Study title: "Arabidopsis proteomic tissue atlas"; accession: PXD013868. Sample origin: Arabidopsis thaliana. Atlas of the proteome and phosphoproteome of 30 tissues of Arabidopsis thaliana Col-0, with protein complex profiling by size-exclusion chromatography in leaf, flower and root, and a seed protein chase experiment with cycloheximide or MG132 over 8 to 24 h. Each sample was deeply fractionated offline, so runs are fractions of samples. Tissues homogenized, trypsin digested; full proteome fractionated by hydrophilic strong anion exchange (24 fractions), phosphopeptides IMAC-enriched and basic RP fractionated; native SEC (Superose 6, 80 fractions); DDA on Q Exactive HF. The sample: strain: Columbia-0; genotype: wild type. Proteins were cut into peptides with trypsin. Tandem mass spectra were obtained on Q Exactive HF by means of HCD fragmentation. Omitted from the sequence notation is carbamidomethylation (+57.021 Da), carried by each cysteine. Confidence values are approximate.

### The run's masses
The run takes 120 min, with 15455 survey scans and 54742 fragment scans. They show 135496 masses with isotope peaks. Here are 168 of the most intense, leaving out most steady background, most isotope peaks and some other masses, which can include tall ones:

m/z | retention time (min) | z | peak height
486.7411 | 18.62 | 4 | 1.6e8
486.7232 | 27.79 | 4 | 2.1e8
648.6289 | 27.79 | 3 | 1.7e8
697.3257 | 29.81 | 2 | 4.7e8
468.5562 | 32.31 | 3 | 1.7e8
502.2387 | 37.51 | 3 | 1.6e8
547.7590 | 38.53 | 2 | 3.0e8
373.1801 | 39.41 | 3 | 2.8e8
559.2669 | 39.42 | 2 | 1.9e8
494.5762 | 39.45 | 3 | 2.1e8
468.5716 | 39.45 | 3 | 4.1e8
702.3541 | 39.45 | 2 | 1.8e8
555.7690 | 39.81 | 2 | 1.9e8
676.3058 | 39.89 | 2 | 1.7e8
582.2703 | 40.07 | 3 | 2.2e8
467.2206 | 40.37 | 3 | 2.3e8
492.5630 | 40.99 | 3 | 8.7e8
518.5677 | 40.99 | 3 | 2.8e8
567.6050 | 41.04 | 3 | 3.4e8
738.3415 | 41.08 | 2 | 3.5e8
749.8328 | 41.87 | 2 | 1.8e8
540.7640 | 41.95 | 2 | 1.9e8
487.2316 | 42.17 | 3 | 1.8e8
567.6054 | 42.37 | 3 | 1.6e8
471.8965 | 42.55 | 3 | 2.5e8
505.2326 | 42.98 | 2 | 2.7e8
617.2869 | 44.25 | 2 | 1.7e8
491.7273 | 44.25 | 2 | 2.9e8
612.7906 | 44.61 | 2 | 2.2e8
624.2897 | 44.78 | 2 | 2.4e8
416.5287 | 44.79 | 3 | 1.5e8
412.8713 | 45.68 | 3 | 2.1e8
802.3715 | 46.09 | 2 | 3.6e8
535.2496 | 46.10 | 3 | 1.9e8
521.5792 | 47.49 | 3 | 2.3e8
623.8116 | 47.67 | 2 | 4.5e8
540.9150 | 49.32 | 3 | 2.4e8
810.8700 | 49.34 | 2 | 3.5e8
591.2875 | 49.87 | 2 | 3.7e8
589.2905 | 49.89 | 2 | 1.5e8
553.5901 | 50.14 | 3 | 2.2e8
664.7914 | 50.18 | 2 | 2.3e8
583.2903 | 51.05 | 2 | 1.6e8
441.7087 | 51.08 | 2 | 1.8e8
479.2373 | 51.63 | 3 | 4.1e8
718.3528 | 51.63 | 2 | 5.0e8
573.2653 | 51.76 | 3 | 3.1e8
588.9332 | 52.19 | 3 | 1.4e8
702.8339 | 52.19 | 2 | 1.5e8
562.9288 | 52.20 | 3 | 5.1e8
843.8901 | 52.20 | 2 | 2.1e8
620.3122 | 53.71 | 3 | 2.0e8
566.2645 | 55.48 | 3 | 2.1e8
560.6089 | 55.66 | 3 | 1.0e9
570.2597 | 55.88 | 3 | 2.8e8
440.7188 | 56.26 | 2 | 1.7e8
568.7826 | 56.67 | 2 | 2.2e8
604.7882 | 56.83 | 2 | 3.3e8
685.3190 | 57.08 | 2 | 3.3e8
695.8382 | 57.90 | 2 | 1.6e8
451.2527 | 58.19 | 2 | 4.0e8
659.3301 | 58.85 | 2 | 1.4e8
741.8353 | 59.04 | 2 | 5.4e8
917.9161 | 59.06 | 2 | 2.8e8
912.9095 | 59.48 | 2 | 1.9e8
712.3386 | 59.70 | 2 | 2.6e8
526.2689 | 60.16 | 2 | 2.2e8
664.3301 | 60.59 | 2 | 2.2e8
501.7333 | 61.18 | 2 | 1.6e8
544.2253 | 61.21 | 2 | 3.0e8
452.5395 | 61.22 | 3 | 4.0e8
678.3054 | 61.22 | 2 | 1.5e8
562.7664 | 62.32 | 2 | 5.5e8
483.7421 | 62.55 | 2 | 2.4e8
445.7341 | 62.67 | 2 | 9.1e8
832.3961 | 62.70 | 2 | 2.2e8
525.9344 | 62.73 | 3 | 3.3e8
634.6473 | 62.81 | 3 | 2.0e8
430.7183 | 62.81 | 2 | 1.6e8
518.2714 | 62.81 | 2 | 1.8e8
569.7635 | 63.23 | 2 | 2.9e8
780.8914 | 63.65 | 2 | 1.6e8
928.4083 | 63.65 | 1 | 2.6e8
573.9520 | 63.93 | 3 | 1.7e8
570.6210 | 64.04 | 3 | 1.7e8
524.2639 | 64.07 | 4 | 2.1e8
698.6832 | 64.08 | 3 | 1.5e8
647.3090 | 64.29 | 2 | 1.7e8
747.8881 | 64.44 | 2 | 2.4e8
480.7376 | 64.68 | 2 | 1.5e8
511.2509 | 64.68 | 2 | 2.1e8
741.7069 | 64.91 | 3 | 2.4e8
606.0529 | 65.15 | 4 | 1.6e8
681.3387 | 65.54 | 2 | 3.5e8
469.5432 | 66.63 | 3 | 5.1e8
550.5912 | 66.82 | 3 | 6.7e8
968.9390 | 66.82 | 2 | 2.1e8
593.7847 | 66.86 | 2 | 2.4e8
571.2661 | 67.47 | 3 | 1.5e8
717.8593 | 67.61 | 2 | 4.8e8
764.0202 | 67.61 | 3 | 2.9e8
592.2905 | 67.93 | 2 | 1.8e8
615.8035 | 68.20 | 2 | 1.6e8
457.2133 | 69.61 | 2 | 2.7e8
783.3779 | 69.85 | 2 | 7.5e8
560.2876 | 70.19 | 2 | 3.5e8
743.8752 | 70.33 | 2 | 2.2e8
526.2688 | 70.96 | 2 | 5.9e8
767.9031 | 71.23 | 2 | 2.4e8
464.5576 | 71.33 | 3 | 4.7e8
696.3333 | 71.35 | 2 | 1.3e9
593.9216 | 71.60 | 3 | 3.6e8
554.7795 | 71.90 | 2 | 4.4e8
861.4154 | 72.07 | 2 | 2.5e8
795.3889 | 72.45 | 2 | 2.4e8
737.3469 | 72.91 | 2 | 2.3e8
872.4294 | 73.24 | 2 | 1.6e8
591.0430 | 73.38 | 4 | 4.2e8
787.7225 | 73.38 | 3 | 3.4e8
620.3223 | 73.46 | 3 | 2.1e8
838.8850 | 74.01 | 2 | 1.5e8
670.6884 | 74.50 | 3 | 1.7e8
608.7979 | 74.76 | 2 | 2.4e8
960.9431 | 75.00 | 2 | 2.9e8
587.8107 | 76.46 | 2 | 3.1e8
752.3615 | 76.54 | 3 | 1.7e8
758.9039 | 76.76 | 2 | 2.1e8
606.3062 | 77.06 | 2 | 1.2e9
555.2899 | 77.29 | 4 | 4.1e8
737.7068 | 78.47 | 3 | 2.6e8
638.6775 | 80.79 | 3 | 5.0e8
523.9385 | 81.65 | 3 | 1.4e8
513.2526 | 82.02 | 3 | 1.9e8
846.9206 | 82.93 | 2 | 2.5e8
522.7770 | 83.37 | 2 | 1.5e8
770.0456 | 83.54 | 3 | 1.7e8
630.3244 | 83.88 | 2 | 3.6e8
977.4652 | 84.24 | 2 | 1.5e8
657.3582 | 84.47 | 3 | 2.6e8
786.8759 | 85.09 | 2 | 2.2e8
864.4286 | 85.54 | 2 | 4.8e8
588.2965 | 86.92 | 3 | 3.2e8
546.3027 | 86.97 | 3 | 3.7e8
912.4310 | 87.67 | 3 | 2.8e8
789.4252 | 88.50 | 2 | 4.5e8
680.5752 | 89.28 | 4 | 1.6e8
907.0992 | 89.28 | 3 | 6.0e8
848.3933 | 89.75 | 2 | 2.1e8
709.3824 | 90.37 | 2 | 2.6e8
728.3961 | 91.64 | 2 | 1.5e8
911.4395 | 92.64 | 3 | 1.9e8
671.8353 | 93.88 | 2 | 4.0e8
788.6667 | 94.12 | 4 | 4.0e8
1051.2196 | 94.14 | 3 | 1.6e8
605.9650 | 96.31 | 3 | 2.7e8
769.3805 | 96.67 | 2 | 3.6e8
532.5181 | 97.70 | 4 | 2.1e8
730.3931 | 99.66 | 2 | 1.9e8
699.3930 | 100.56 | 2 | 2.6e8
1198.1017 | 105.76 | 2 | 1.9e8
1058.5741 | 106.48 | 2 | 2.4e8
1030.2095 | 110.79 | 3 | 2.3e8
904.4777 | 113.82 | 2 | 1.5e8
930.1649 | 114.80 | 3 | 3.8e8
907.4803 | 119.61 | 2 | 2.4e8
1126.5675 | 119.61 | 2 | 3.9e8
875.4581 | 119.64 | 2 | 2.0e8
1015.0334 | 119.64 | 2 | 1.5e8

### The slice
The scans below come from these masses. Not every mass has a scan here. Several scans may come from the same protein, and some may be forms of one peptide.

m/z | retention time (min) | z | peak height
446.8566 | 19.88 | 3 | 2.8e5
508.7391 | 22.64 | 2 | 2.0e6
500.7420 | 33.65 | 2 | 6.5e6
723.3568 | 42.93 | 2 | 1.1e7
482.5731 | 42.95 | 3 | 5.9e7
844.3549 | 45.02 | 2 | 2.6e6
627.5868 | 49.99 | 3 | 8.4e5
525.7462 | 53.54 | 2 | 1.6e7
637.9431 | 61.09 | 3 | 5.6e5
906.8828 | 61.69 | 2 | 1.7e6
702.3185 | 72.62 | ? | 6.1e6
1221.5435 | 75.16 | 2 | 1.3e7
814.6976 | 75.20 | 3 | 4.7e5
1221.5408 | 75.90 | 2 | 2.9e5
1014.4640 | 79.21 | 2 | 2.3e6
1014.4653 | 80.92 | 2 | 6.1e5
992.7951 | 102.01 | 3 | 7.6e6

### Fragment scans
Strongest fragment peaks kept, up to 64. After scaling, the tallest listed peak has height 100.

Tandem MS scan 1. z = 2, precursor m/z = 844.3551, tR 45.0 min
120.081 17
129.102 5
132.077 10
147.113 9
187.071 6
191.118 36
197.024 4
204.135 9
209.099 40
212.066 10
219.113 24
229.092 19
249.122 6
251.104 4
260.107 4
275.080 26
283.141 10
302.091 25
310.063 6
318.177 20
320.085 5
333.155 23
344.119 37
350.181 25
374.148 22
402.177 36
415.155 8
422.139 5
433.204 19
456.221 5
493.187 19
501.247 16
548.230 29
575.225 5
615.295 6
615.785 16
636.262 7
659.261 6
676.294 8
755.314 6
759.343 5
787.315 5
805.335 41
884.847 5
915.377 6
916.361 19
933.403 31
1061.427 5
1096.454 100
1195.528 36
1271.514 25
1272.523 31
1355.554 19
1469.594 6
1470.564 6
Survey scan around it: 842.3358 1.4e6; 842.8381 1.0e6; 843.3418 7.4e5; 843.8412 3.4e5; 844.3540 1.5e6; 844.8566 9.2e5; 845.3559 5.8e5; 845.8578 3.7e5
Labelled peaks: 147.113 = y1, 204.135 = y2, 318.177 = y3, 433.204 = y4, 548.230 = y5, 676.294 = y6, 805.335 = y7, 933.403 = y8, 1096.454 = y9, 1195.528 = y10, 1355.554 = y11, 1469.594 = y12, 219.113 = b2, 333.155 = b3, 493.187 = b4, 755.314 = b6, 129.102 = y1-H2O, 659.261 = y6-NH3, 787.315 = y7-H2O, 915.377 = y8-H2O, 916.361 = y8-NH3, 575.225 = b5-NH3, 191.118 = a2, 260.107 = internal CV, 275.080 = internal NC, 374.148 = internal NCV, 120.081 = imm(F)
Sequence: AFNCVYQEQDDNGK
Confidence: confident
Lower-ranked matches: nothing close

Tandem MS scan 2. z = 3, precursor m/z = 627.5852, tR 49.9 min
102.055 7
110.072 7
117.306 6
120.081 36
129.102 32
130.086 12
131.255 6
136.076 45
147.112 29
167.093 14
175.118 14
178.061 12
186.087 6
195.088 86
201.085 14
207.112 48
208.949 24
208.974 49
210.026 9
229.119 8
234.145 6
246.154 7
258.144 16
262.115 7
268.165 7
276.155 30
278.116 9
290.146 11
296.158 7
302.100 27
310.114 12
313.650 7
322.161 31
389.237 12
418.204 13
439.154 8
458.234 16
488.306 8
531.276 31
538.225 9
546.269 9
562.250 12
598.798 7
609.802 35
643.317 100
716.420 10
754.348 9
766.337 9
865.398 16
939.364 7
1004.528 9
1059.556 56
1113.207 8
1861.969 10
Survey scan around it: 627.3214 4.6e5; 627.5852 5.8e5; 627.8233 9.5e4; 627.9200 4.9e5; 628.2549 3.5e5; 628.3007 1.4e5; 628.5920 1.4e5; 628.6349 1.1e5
Labelled peaks: -
Sequence: none found

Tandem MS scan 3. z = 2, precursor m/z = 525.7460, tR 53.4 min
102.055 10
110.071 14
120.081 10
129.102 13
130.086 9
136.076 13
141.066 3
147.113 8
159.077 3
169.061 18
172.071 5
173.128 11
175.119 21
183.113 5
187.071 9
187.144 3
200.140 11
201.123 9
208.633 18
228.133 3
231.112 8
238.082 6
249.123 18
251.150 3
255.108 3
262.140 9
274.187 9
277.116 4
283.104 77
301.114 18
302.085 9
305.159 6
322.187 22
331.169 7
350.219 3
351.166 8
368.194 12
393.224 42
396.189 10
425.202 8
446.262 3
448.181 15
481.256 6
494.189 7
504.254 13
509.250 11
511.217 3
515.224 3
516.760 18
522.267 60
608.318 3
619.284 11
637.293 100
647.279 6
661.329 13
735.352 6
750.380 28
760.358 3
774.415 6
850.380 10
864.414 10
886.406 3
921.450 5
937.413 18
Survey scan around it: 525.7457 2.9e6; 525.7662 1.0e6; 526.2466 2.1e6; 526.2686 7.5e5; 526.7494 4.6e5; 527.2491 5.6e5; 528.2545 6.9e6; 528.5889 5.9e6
Labelled peaks: 175.119 = y1, 322.187 = y2, 393.224 = y3, 522.267 = y4, 637.293 = y5, 750.380 = y6, 864.414 = y7, 921.450 = y8, 187.071 = b2, 301.114 = b3, 305.159 = y2-NH3, 504.254 = y4-H2O, 619.284 = y5-H2O, 169.061 = b2-H2O, 283.104 = b3-H2O, 396.189 = b4-H2O, 511.217 = b5-H2O, 102.055 = a1, 159.077 = a2, 172.071 = internal GN, 200.140 = internal NL-CO, 228.133 = internal NL, 120.081 = imm(F)
Sequence: EGNLDEAFR
Confidence: confident
Lower-ranked matches: nothing close

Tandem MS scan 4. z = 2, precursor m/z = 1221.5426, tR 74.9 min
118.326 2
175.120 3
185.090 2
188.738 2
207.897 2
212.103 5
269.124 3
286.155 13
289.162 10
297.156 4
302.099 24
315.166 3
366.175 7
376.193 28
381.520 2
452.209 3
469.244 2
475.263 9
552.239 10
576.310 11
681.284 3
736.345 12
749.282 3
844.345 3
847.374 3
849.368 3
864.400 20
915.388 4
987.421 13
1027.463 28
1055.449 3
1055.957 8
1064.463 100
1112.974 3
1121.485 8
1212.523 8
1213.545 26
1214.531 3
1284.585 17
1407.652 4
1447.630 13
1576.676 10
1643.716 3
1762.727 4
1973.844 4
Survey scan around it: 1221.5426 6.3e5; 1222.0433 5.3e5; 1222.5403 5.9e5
Labelled peaks: 175.120 = y1, 289.162 = y3, 376.193 = y4, 475.263 = y5, 576.310 = y6, 736.345 = y7, 864.400 = y8, 1027.463 = y9, 1213.545 = y10, 1284.585 = y11, 1447.630 = y12, 1576.676 = y13, 1762.727 = y15, 1973.844 = y17, 987.421 = y17++, 1064.463 = y19++, 1121.485 = y20++, 315.166 = b3, 469.244 = b5, 847.374 = y8-NH3, 1055.449 = y19-H2O++, 1055.957 = y19-NH3++, 1112.974 = y20-NH3++, 297.156 = b3-H2O, 452.209 = b5-NH3, 849.368 = b9-NH3, 1212.523 = p-H2O++, 212.103 = internal NP, 269.124 = internal NPG, 366.175 = internal NPGP, 552.239 = internal PGPNGE
Sequence: VTNPGPNGEEYAWYQCTVSGGR
Confidence: confident
Lower-ranked matches: nothing close

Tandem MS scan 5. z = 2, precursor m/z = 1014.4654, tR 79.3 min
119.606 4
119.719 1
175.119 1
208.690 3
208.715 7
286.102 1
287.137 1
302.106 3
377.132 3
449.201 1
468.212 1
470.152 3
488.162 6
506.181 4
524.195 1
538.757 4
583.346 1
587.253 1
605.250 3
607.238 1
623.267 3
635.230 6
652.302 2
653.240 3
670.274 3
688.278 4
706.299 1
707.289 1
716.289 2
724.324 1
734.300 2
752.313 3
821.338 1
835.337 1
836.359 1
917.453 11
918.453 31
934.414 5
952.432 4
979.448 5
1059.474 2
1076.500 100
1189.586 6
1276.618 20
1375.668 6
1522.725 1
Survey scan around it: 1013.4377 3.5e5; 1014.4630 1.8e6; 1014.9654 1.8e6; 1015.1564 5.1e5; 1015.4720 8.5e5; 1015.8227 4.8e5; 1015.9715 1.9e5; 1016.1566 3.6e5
Labelled peaks: 175.119 = y1, 652.302 = y5, 979.448 = y8, 1076.500 = y9, 538.757 = y9++, 1189.586 = y10, 1276.618 = y11, 1375.668 = y12, 1522.725 = y13, 506.181 = b5, 653.240 = b6, 752.313 = b7, 952.432 = b9, 287.137 = y2-NH3, 1059.474 = y9-NH3, 286.102 = b3-H2O, 488.162 = b5-H2O, 635.230 = b6-H2O, 734.300 = b7-H2O, 821.338 = b8-H2O, 934.414 = b9-H2O, 377.132 = internal SSSD, 449.201 = internal SDFV
Sequence: ESSSDFVSLPPTENFSER
Confidence: probable
Lower-ranked matches: nothing close

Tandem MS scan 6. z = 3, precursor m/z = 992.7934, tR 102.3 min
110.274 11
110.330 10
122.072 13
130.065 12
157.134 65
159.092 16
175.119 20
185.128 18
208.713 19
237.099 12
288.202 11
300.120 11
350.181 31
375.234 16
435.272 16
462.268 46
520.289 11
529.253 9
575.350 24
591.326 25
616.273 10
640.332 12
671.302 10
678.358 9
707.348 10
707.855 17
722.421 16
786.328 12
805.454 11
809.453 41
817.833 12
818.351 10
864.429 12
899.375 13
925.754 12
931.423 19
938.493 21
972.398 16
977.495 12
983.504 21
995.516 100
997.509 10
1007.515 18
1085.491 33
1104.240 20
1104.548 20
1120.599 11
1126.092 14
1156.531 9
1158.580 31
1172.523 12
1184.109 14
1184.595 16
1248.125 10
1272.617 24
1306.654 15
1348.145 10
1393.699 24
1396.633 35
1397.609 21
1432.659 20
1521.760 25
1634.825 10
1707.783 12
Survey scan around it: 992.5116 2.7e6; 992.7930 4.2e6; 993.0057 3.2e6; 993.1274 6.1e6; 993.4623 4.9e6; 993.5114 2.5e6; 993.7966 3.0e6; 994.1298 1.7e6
Labelled peaks: 175.119 = y1, 288.202 = y2, 375.234 = y3, 462.268 = y4, 575.350 = y5, 722.421 = y6, 809.453 = y7, 938.493 = y8, 995.516 = y9, 1158.580 = y10, 1272.617 = y11, 1432.659 = y12, 1707.783 = y15, 1396.633 = y24++, 931.423 = y24+++, 185.128 = b2, 1156.531 = b10, 977.495 = y9-H2O, 157.134 = a2, 300.120 = internal PSD, 671.302 = internal PSDENK, 159.092 = imm(W)
Sequence: AIPSDENKDWISSTCNYGESFISSIR
Confidence: confident
Lower-ranked matches: nothing close

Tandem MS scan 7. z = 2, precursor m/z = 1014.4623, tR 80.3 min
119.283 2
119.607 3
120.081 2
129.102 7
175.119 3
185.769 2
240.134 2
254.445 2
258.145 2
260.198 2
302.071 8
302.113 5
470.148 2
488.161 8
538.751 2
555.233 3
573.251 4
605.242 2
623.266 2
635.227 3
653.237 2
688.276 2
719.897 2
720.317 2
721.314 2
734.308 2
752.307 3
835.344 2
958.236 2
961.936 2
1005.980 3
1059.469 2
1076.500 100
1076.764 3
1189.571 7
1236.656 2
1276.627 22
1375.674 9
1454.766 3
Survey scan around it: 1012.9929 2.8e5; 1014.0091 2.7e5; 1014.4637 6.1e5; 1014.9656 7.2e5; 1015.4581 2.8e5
The same precursor as scan 5. The peaks in common include scan 5's b6, b7, y1, y9, y9++, y10, y11 and y12.
Labelled peaks: 175.119 = y1, 1076.500 = y9, 538.751 = y9++, 1189.571 = y10, 1276.627 = y11, 1375.674 = y12, 653.237 = b6, 752.307 = b7, 1059.469 = y9-NH3, 488.161 = b5-H2O, 635.227 = b6-H2O, 734.308 = b7-H2O, 120.081 = imm(F)
Sequence: ESSSDFVSLPPTENFSER
Confidence: probable
Lower-ranked matches: nothing close

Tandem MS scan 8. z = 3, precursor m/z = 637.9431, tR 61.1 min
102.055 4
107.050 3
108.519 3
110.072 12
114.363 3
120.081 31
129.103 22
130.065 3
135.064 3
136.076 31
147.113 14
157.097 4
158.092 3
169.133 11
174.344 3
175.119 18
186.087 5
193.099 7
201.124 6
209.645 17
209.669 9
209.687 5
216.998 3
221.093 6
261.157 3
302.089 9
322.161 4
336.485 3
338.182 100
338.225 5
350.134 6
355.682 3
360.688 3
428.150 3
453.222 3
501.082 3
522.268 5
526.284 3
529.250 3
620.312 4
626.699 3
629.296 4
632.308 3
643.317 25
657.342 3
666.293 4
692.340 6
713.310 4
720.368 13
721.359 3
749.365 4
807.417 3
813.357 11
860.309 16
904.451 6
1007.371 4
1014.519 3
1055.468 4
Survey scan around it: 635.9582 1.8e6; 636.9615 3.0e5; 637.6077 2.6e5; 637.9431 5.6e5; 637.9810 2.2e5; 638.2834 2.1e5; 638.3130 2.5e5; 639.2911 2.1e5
Labelled peaks: 175.119 = y1, 522.268 = y4, 720.368 = y6, 360.688 = y6++, 904.451 = y8, 1007.371 = b8, 158.092 = y1-NH3, 110.072 = imm(H), 120.081 = imm(F), 136.076 = imm(Y)
Sequence: HFCDQGDFPSPTSYPR at M+1
Confidence: likely
Lower-ranked matches: nothing close

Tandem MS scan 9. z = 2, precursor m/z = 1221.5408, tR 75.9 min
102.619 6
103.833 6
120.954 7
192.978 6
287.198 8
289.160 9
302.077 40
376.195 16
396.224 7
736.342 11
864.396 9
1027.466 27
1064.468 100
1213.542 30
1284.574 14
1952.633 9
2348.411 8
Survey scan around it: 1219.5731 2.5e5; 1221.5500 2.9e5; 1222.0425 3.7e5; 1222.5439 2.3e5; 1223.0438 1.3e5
The same precursor as scan 4. Shared peaks include that scan's y3, y4, y7, y8, y9, y10, y11 and y19++.
Labelled peaks: 289.160 = y3, 376.195 = y4, 736.342 = y7, 864.396 = y8, 1027.466 = y9, 1213.542 = y10, 1284.574 = y11, 1064.468 = y19++
Sequence: VTNPGPNGEEYAWYQCTVSGGR
Confidence: probable
Lower-ranked matches: nothing close

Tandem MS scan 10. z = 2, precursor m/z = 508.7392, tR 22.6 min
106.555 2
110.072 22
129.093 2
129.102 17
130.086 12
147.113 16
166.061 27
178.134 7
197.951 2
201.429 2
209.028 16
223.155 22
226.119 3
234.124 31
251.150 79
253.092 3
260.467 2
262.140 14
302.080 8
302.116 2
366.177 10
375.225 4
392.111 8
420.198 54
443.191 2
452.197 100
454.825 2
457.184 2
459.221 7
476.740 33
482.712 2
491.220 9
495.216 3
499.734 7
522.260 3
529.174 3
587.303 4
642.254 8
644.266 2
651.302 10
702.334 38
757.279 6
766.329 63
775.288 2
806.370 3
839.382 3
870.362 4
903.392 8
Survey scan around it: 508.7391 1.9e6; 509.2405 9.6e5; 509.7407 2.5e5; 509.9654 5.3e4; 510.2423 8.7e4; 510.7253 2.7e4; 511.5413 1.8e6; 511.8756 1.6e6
Labelled peaks: 147.113 = y1, 262.140 = y2, 375.225 = y3, 522.260 = y4, 651.302 = y5, 766.329 = y6, 903.392 = y7, 452.197 = y7++, 251.150 = b2, 366.177 = b3, 495.216 = b4, 642.254 = b5, 870.362 = b7, 129.102 = y1-H2O, 130.086 = y1-NH3, 587.303 = y5-CH4SO, 702.334 = y6-CH4SO, 420.198 = y7-CH4SO++, 443.191 = y7-H2O++, 806.370 = b7-CH4SO, 223.155 = a2, 476.740 = p-CH4SO++, 499.734 = p-H2O++, 253.092 = internal HD, 392.111 = internal DEM(+15.99), 529.174 = internal HDEM(+15.99), 110.072 = imm(H)
Sequence: LHDEM(+15.99)LDK
Confidence: confident
Lower-ranked matches: nothing close

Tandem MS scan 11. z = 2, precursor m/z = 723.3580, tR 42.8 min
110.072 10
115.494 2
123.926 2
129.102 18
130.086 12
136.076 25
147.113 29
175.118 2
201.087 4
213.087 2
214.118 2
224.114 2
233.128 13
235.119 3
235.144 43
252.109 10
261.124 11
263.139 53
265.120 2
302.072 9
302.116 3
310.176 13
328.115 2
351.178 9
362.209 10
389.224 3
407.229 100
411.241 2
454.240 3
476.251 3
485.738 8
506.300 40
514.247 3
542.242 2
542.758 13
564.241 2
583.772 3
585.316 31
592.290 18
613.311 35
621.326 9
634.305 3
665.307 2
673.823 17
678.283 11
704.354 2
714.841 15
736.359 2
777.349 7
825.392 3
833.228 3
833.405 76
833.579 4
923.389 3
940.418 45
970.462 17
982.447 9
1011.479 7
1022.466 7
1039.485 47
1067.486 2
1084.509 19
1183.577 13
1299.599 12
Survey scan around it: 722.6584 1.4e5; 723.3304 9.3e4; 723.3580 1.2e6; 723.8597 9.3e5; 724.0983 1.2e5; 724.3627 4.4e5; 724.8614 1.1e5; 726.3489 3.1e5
Labelled peaks: 147.113 = y1, 310.176 = y2, 407.229 = y3, 506.300 = y4, 621.326 = y5, 736.359 = y6, 833.405 = y7, 970.462 = y8, 485.738 = y8++, 1084.509 = y9, 542.758 = y9++, 1183.577 = y10, 592.290 = y10++, 673.823 = y11++, 263.139 = b2, 362.209 = b3, 476.251 = b4, 613.311 = b5, 825.392 = b7, 940.418 = b8, 1039.485 = b9, 1299.599 = b11, 129.102 = y1-H2O, 130.086 = y1-NH3, 1067.486 = y9-NH3, 583.772 = y10-NH3++, 665.307 = y11-NH3++, 923.389 = b8-NH3, 1022.466 = b9-NH3, 235.144 = a2, 585.316 = a5, 714.841 = p-NH3++, 213.087 = internal PD, 214.118 = internal VN, 224.114 = internal NH-CO, 233.128 = internal PY-CO, 235.119 = internal HP, 252.109 = internal NH, 261.124 = internal PY, 328.115 = internal PDD, 351.178 = internal VNH, 110.072 = imm(H), 136.076 = imm(Y)
Sequence: VYVNHPDDVPYK
Confidence: confident
Lower-ranked matches: nothing close

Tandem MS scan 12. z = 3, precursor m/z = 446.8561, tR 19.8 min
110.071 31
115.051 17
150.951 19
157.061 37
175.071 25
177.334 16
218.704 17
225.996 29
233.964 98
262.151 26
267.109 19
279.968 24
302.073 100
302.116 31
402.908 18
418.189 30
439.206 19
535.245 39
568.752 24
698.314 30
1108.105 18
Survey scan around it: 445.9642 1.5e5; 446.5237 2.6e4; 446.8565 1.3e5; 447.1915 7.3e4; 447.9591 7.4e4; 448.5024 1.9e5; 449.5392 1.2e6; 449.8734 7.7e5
Labelled peaks: 262.151 = y2, 535.245 = y5, 698.314 = y6, 418.189 = y7++, 568.752 = y10++, 175.071 = a2, 110.071 = imm(H)
Sequence: SDTAEHYGSESR
Confidence: probable
Lower-ranked matches: nothing close

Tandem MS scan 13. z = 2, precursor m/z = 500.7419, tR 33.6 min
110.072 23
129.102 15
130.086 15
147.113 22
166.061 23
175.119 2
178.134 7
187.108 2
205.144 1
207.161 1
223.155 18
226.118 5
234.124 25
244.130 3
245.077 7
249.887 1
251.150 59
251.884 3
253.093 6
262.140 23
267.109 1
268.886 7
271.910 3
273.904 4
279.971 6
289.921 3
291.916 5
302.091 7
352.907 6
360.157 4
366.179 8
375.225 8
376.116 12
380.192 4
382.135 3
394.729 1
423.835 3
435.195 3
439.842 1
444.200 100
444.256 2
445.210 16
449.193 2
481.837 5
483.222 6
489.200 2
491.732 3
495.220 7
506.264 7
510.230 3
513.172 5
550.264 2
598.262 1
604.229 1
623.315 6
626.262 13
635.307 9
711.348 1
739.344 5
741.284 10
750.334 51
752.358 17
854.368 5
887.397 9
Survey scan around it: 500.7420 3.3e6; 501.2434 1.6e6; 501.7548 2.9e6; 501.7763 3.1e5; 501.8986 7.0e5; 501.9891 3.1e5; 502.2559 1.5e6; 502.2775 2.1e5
Compared with scan 10, this peptide measures about 15.99 Da lighter. Shared peaks include that scan's b2, b3, b4, y1, y2 and y3. Shifted by that mass: scan 10's b5 to 626.262, b7 to 854.368, y4 to 506.264, y5 to 635.307, y6 to 750.334.
Labelled peaks: 147.113 = y1, 262.140 = y2, 375.225 = y3, 506.264 = y4, 635.307 = y5, 750.334 = y6, 887.397 = y7, 444.200 = y7++, 251.150 = b2, 366.179 = b3, 495.220 = b4, 626.262 = b5, 739.344 = b6, 854.368 = b7, 129.102 = y1-H2O, 130.086 = y1-NH3, 244.130 = y2-H2O, 435.195 = y7-H2O++, 223.155 = a2, 598.262 = a5, 711.348 = a6, 245.077 = internal DE, 253.093 = internal HD, 360.157 = internal MLD, 376.116 = internal DEM, 382.135 = internal HDE, 489.200 = internal DEML, 110.072 = imm(H)
Sequence: LHDEMLDK
Confidence: confident
Lower-ranked matches: nothing close

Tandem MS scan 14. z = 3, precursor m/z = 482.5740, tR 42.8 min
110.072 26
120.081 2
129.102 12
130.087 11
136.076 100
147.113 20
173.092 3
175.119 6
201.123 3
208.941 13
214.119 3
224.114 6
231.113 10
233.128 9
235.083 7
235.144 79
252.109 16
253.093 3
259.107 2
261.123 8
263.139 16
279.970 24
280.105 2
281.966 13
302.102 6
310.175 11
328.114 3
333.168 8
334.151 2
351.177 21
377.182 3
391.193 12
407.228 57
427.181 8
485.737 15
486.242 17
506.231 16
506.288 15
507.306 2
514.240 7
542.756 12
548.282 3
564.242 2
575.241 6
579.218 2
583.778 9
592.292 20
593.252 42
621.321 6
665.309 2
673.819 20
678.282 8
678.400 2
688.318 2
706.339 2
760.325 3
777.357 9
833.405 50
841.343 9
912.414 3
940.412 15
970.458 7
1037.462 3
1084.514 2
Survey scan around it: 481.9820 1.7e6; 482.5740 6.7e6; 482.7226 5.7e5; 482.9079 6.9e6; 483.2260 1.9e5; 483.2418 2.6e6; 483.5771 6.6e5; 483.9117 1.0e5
Same neutral mass as scan 11, in a different charge state and at about the same time. Recurring here: scan 11's y5, y7, y8, y8++, y9, y9++, y10++ and y11++.
Labelled peaks: 147.113 = y1, 310.175 = y2, 407.228 = y3, 506.288 = y4, 621.321 = y5, 833.405 = y7, 970.458 = y8, 485.737 = y8++, 1084.514 = y9, 542.756 = y9++, 592.292 = y10++, 673.819 = y11++, 263.139 = b2, 940.412 = b8, 129.102 = y1-H2O, 130.087 = y1-NH3, 583.778 = y10-NH3++, 665.309 = y11-NH3++, 235.144 = a2, 912.414 = a8, 214.119 = internal VN, 224.114 = internal NH-CO, 233.128 = internal PY-CO, 252.109 = internal NH, 261.123 = internal PY, 328.114 = internal PDD, 351.177 = internal VNH, 377.182 = internal YVN, 427.181 = internal PDDV, 514.240 = internal YVNH, 110.072 = imm(H), 136.076 = imm(Y), 486.242 = y8++ iso1
Sequence: VYVNHPDDVPYK
Confidence: confident
Lower-ranked matches: nothing close

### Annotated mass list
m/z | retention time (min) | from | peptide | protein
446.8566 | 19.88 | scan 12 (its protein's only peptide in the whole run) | SDTAEHYGSESR | MQJ2.13 (rests on one peptide)
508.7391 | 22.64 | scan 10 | LHDEM(+15.99)LDK | At3g54980
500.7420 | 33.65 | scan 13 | LHDEMLDK | At3g54980
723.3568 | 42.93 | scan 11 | VYVNHPDDVPYK | HISN4
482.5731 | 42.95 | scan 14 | VYVNHPDDVPYK | HISN4
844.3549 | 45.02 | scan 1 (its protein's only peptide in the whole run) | AFNCVYQEQDDNGK | KCS9 (rests on one peptide)
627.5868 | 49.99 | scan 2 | unknown | -
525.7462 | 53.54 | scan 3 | EGNLDEAFR | At3g54980
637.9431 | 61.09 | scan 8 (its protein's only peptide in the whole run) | HFCDQGDFPSPTSYPR at M+1 (uncertain) | T1G12.19, if the peptide is right (rests on one peptide)
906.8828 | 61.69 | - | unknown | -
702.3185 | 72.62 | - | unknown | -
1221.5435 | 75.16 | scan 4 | VTNPGPNGEEYAWYQCTVSGGR | HISN4
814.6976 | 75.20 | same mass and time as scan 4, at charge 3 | VTNPGPNGEEYAWYQCTVSGGR | HISN4
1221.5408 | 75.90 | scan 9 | VTNPGPNGEEYAWYQCTVSGGR | HISN4
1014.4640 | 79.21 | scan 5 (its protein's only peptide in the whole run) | ESSSDFVSLPPTENFSER | T1G12.19 (rests on one peptide)
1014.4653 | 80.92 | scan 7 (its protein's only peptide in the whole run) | ESSSDFVSLPPTENFSER | T1G12.19 (rests on one peptide)
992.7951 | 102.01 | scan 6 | AIPSDENKDWISSTCNYGESFISSIR | HISN4

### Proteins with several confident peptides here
- Scans 3, 10 and 13: 2 peptides of Pentatricopeptide repeat-containing protein At3g54980, mitochondrial (At3g54980, Q9SV46). These scans cover residues 807-823 of its 851 residues.
- Scans 4, 6, 9, 11 and 14: 3 peptides of Imidazole glycerol phosphate synthase hisHF, chloroplastic (HISN4, Q9SZ30). These scans cover residues 211-236, 451-462 and 466-487 of its 592 residues.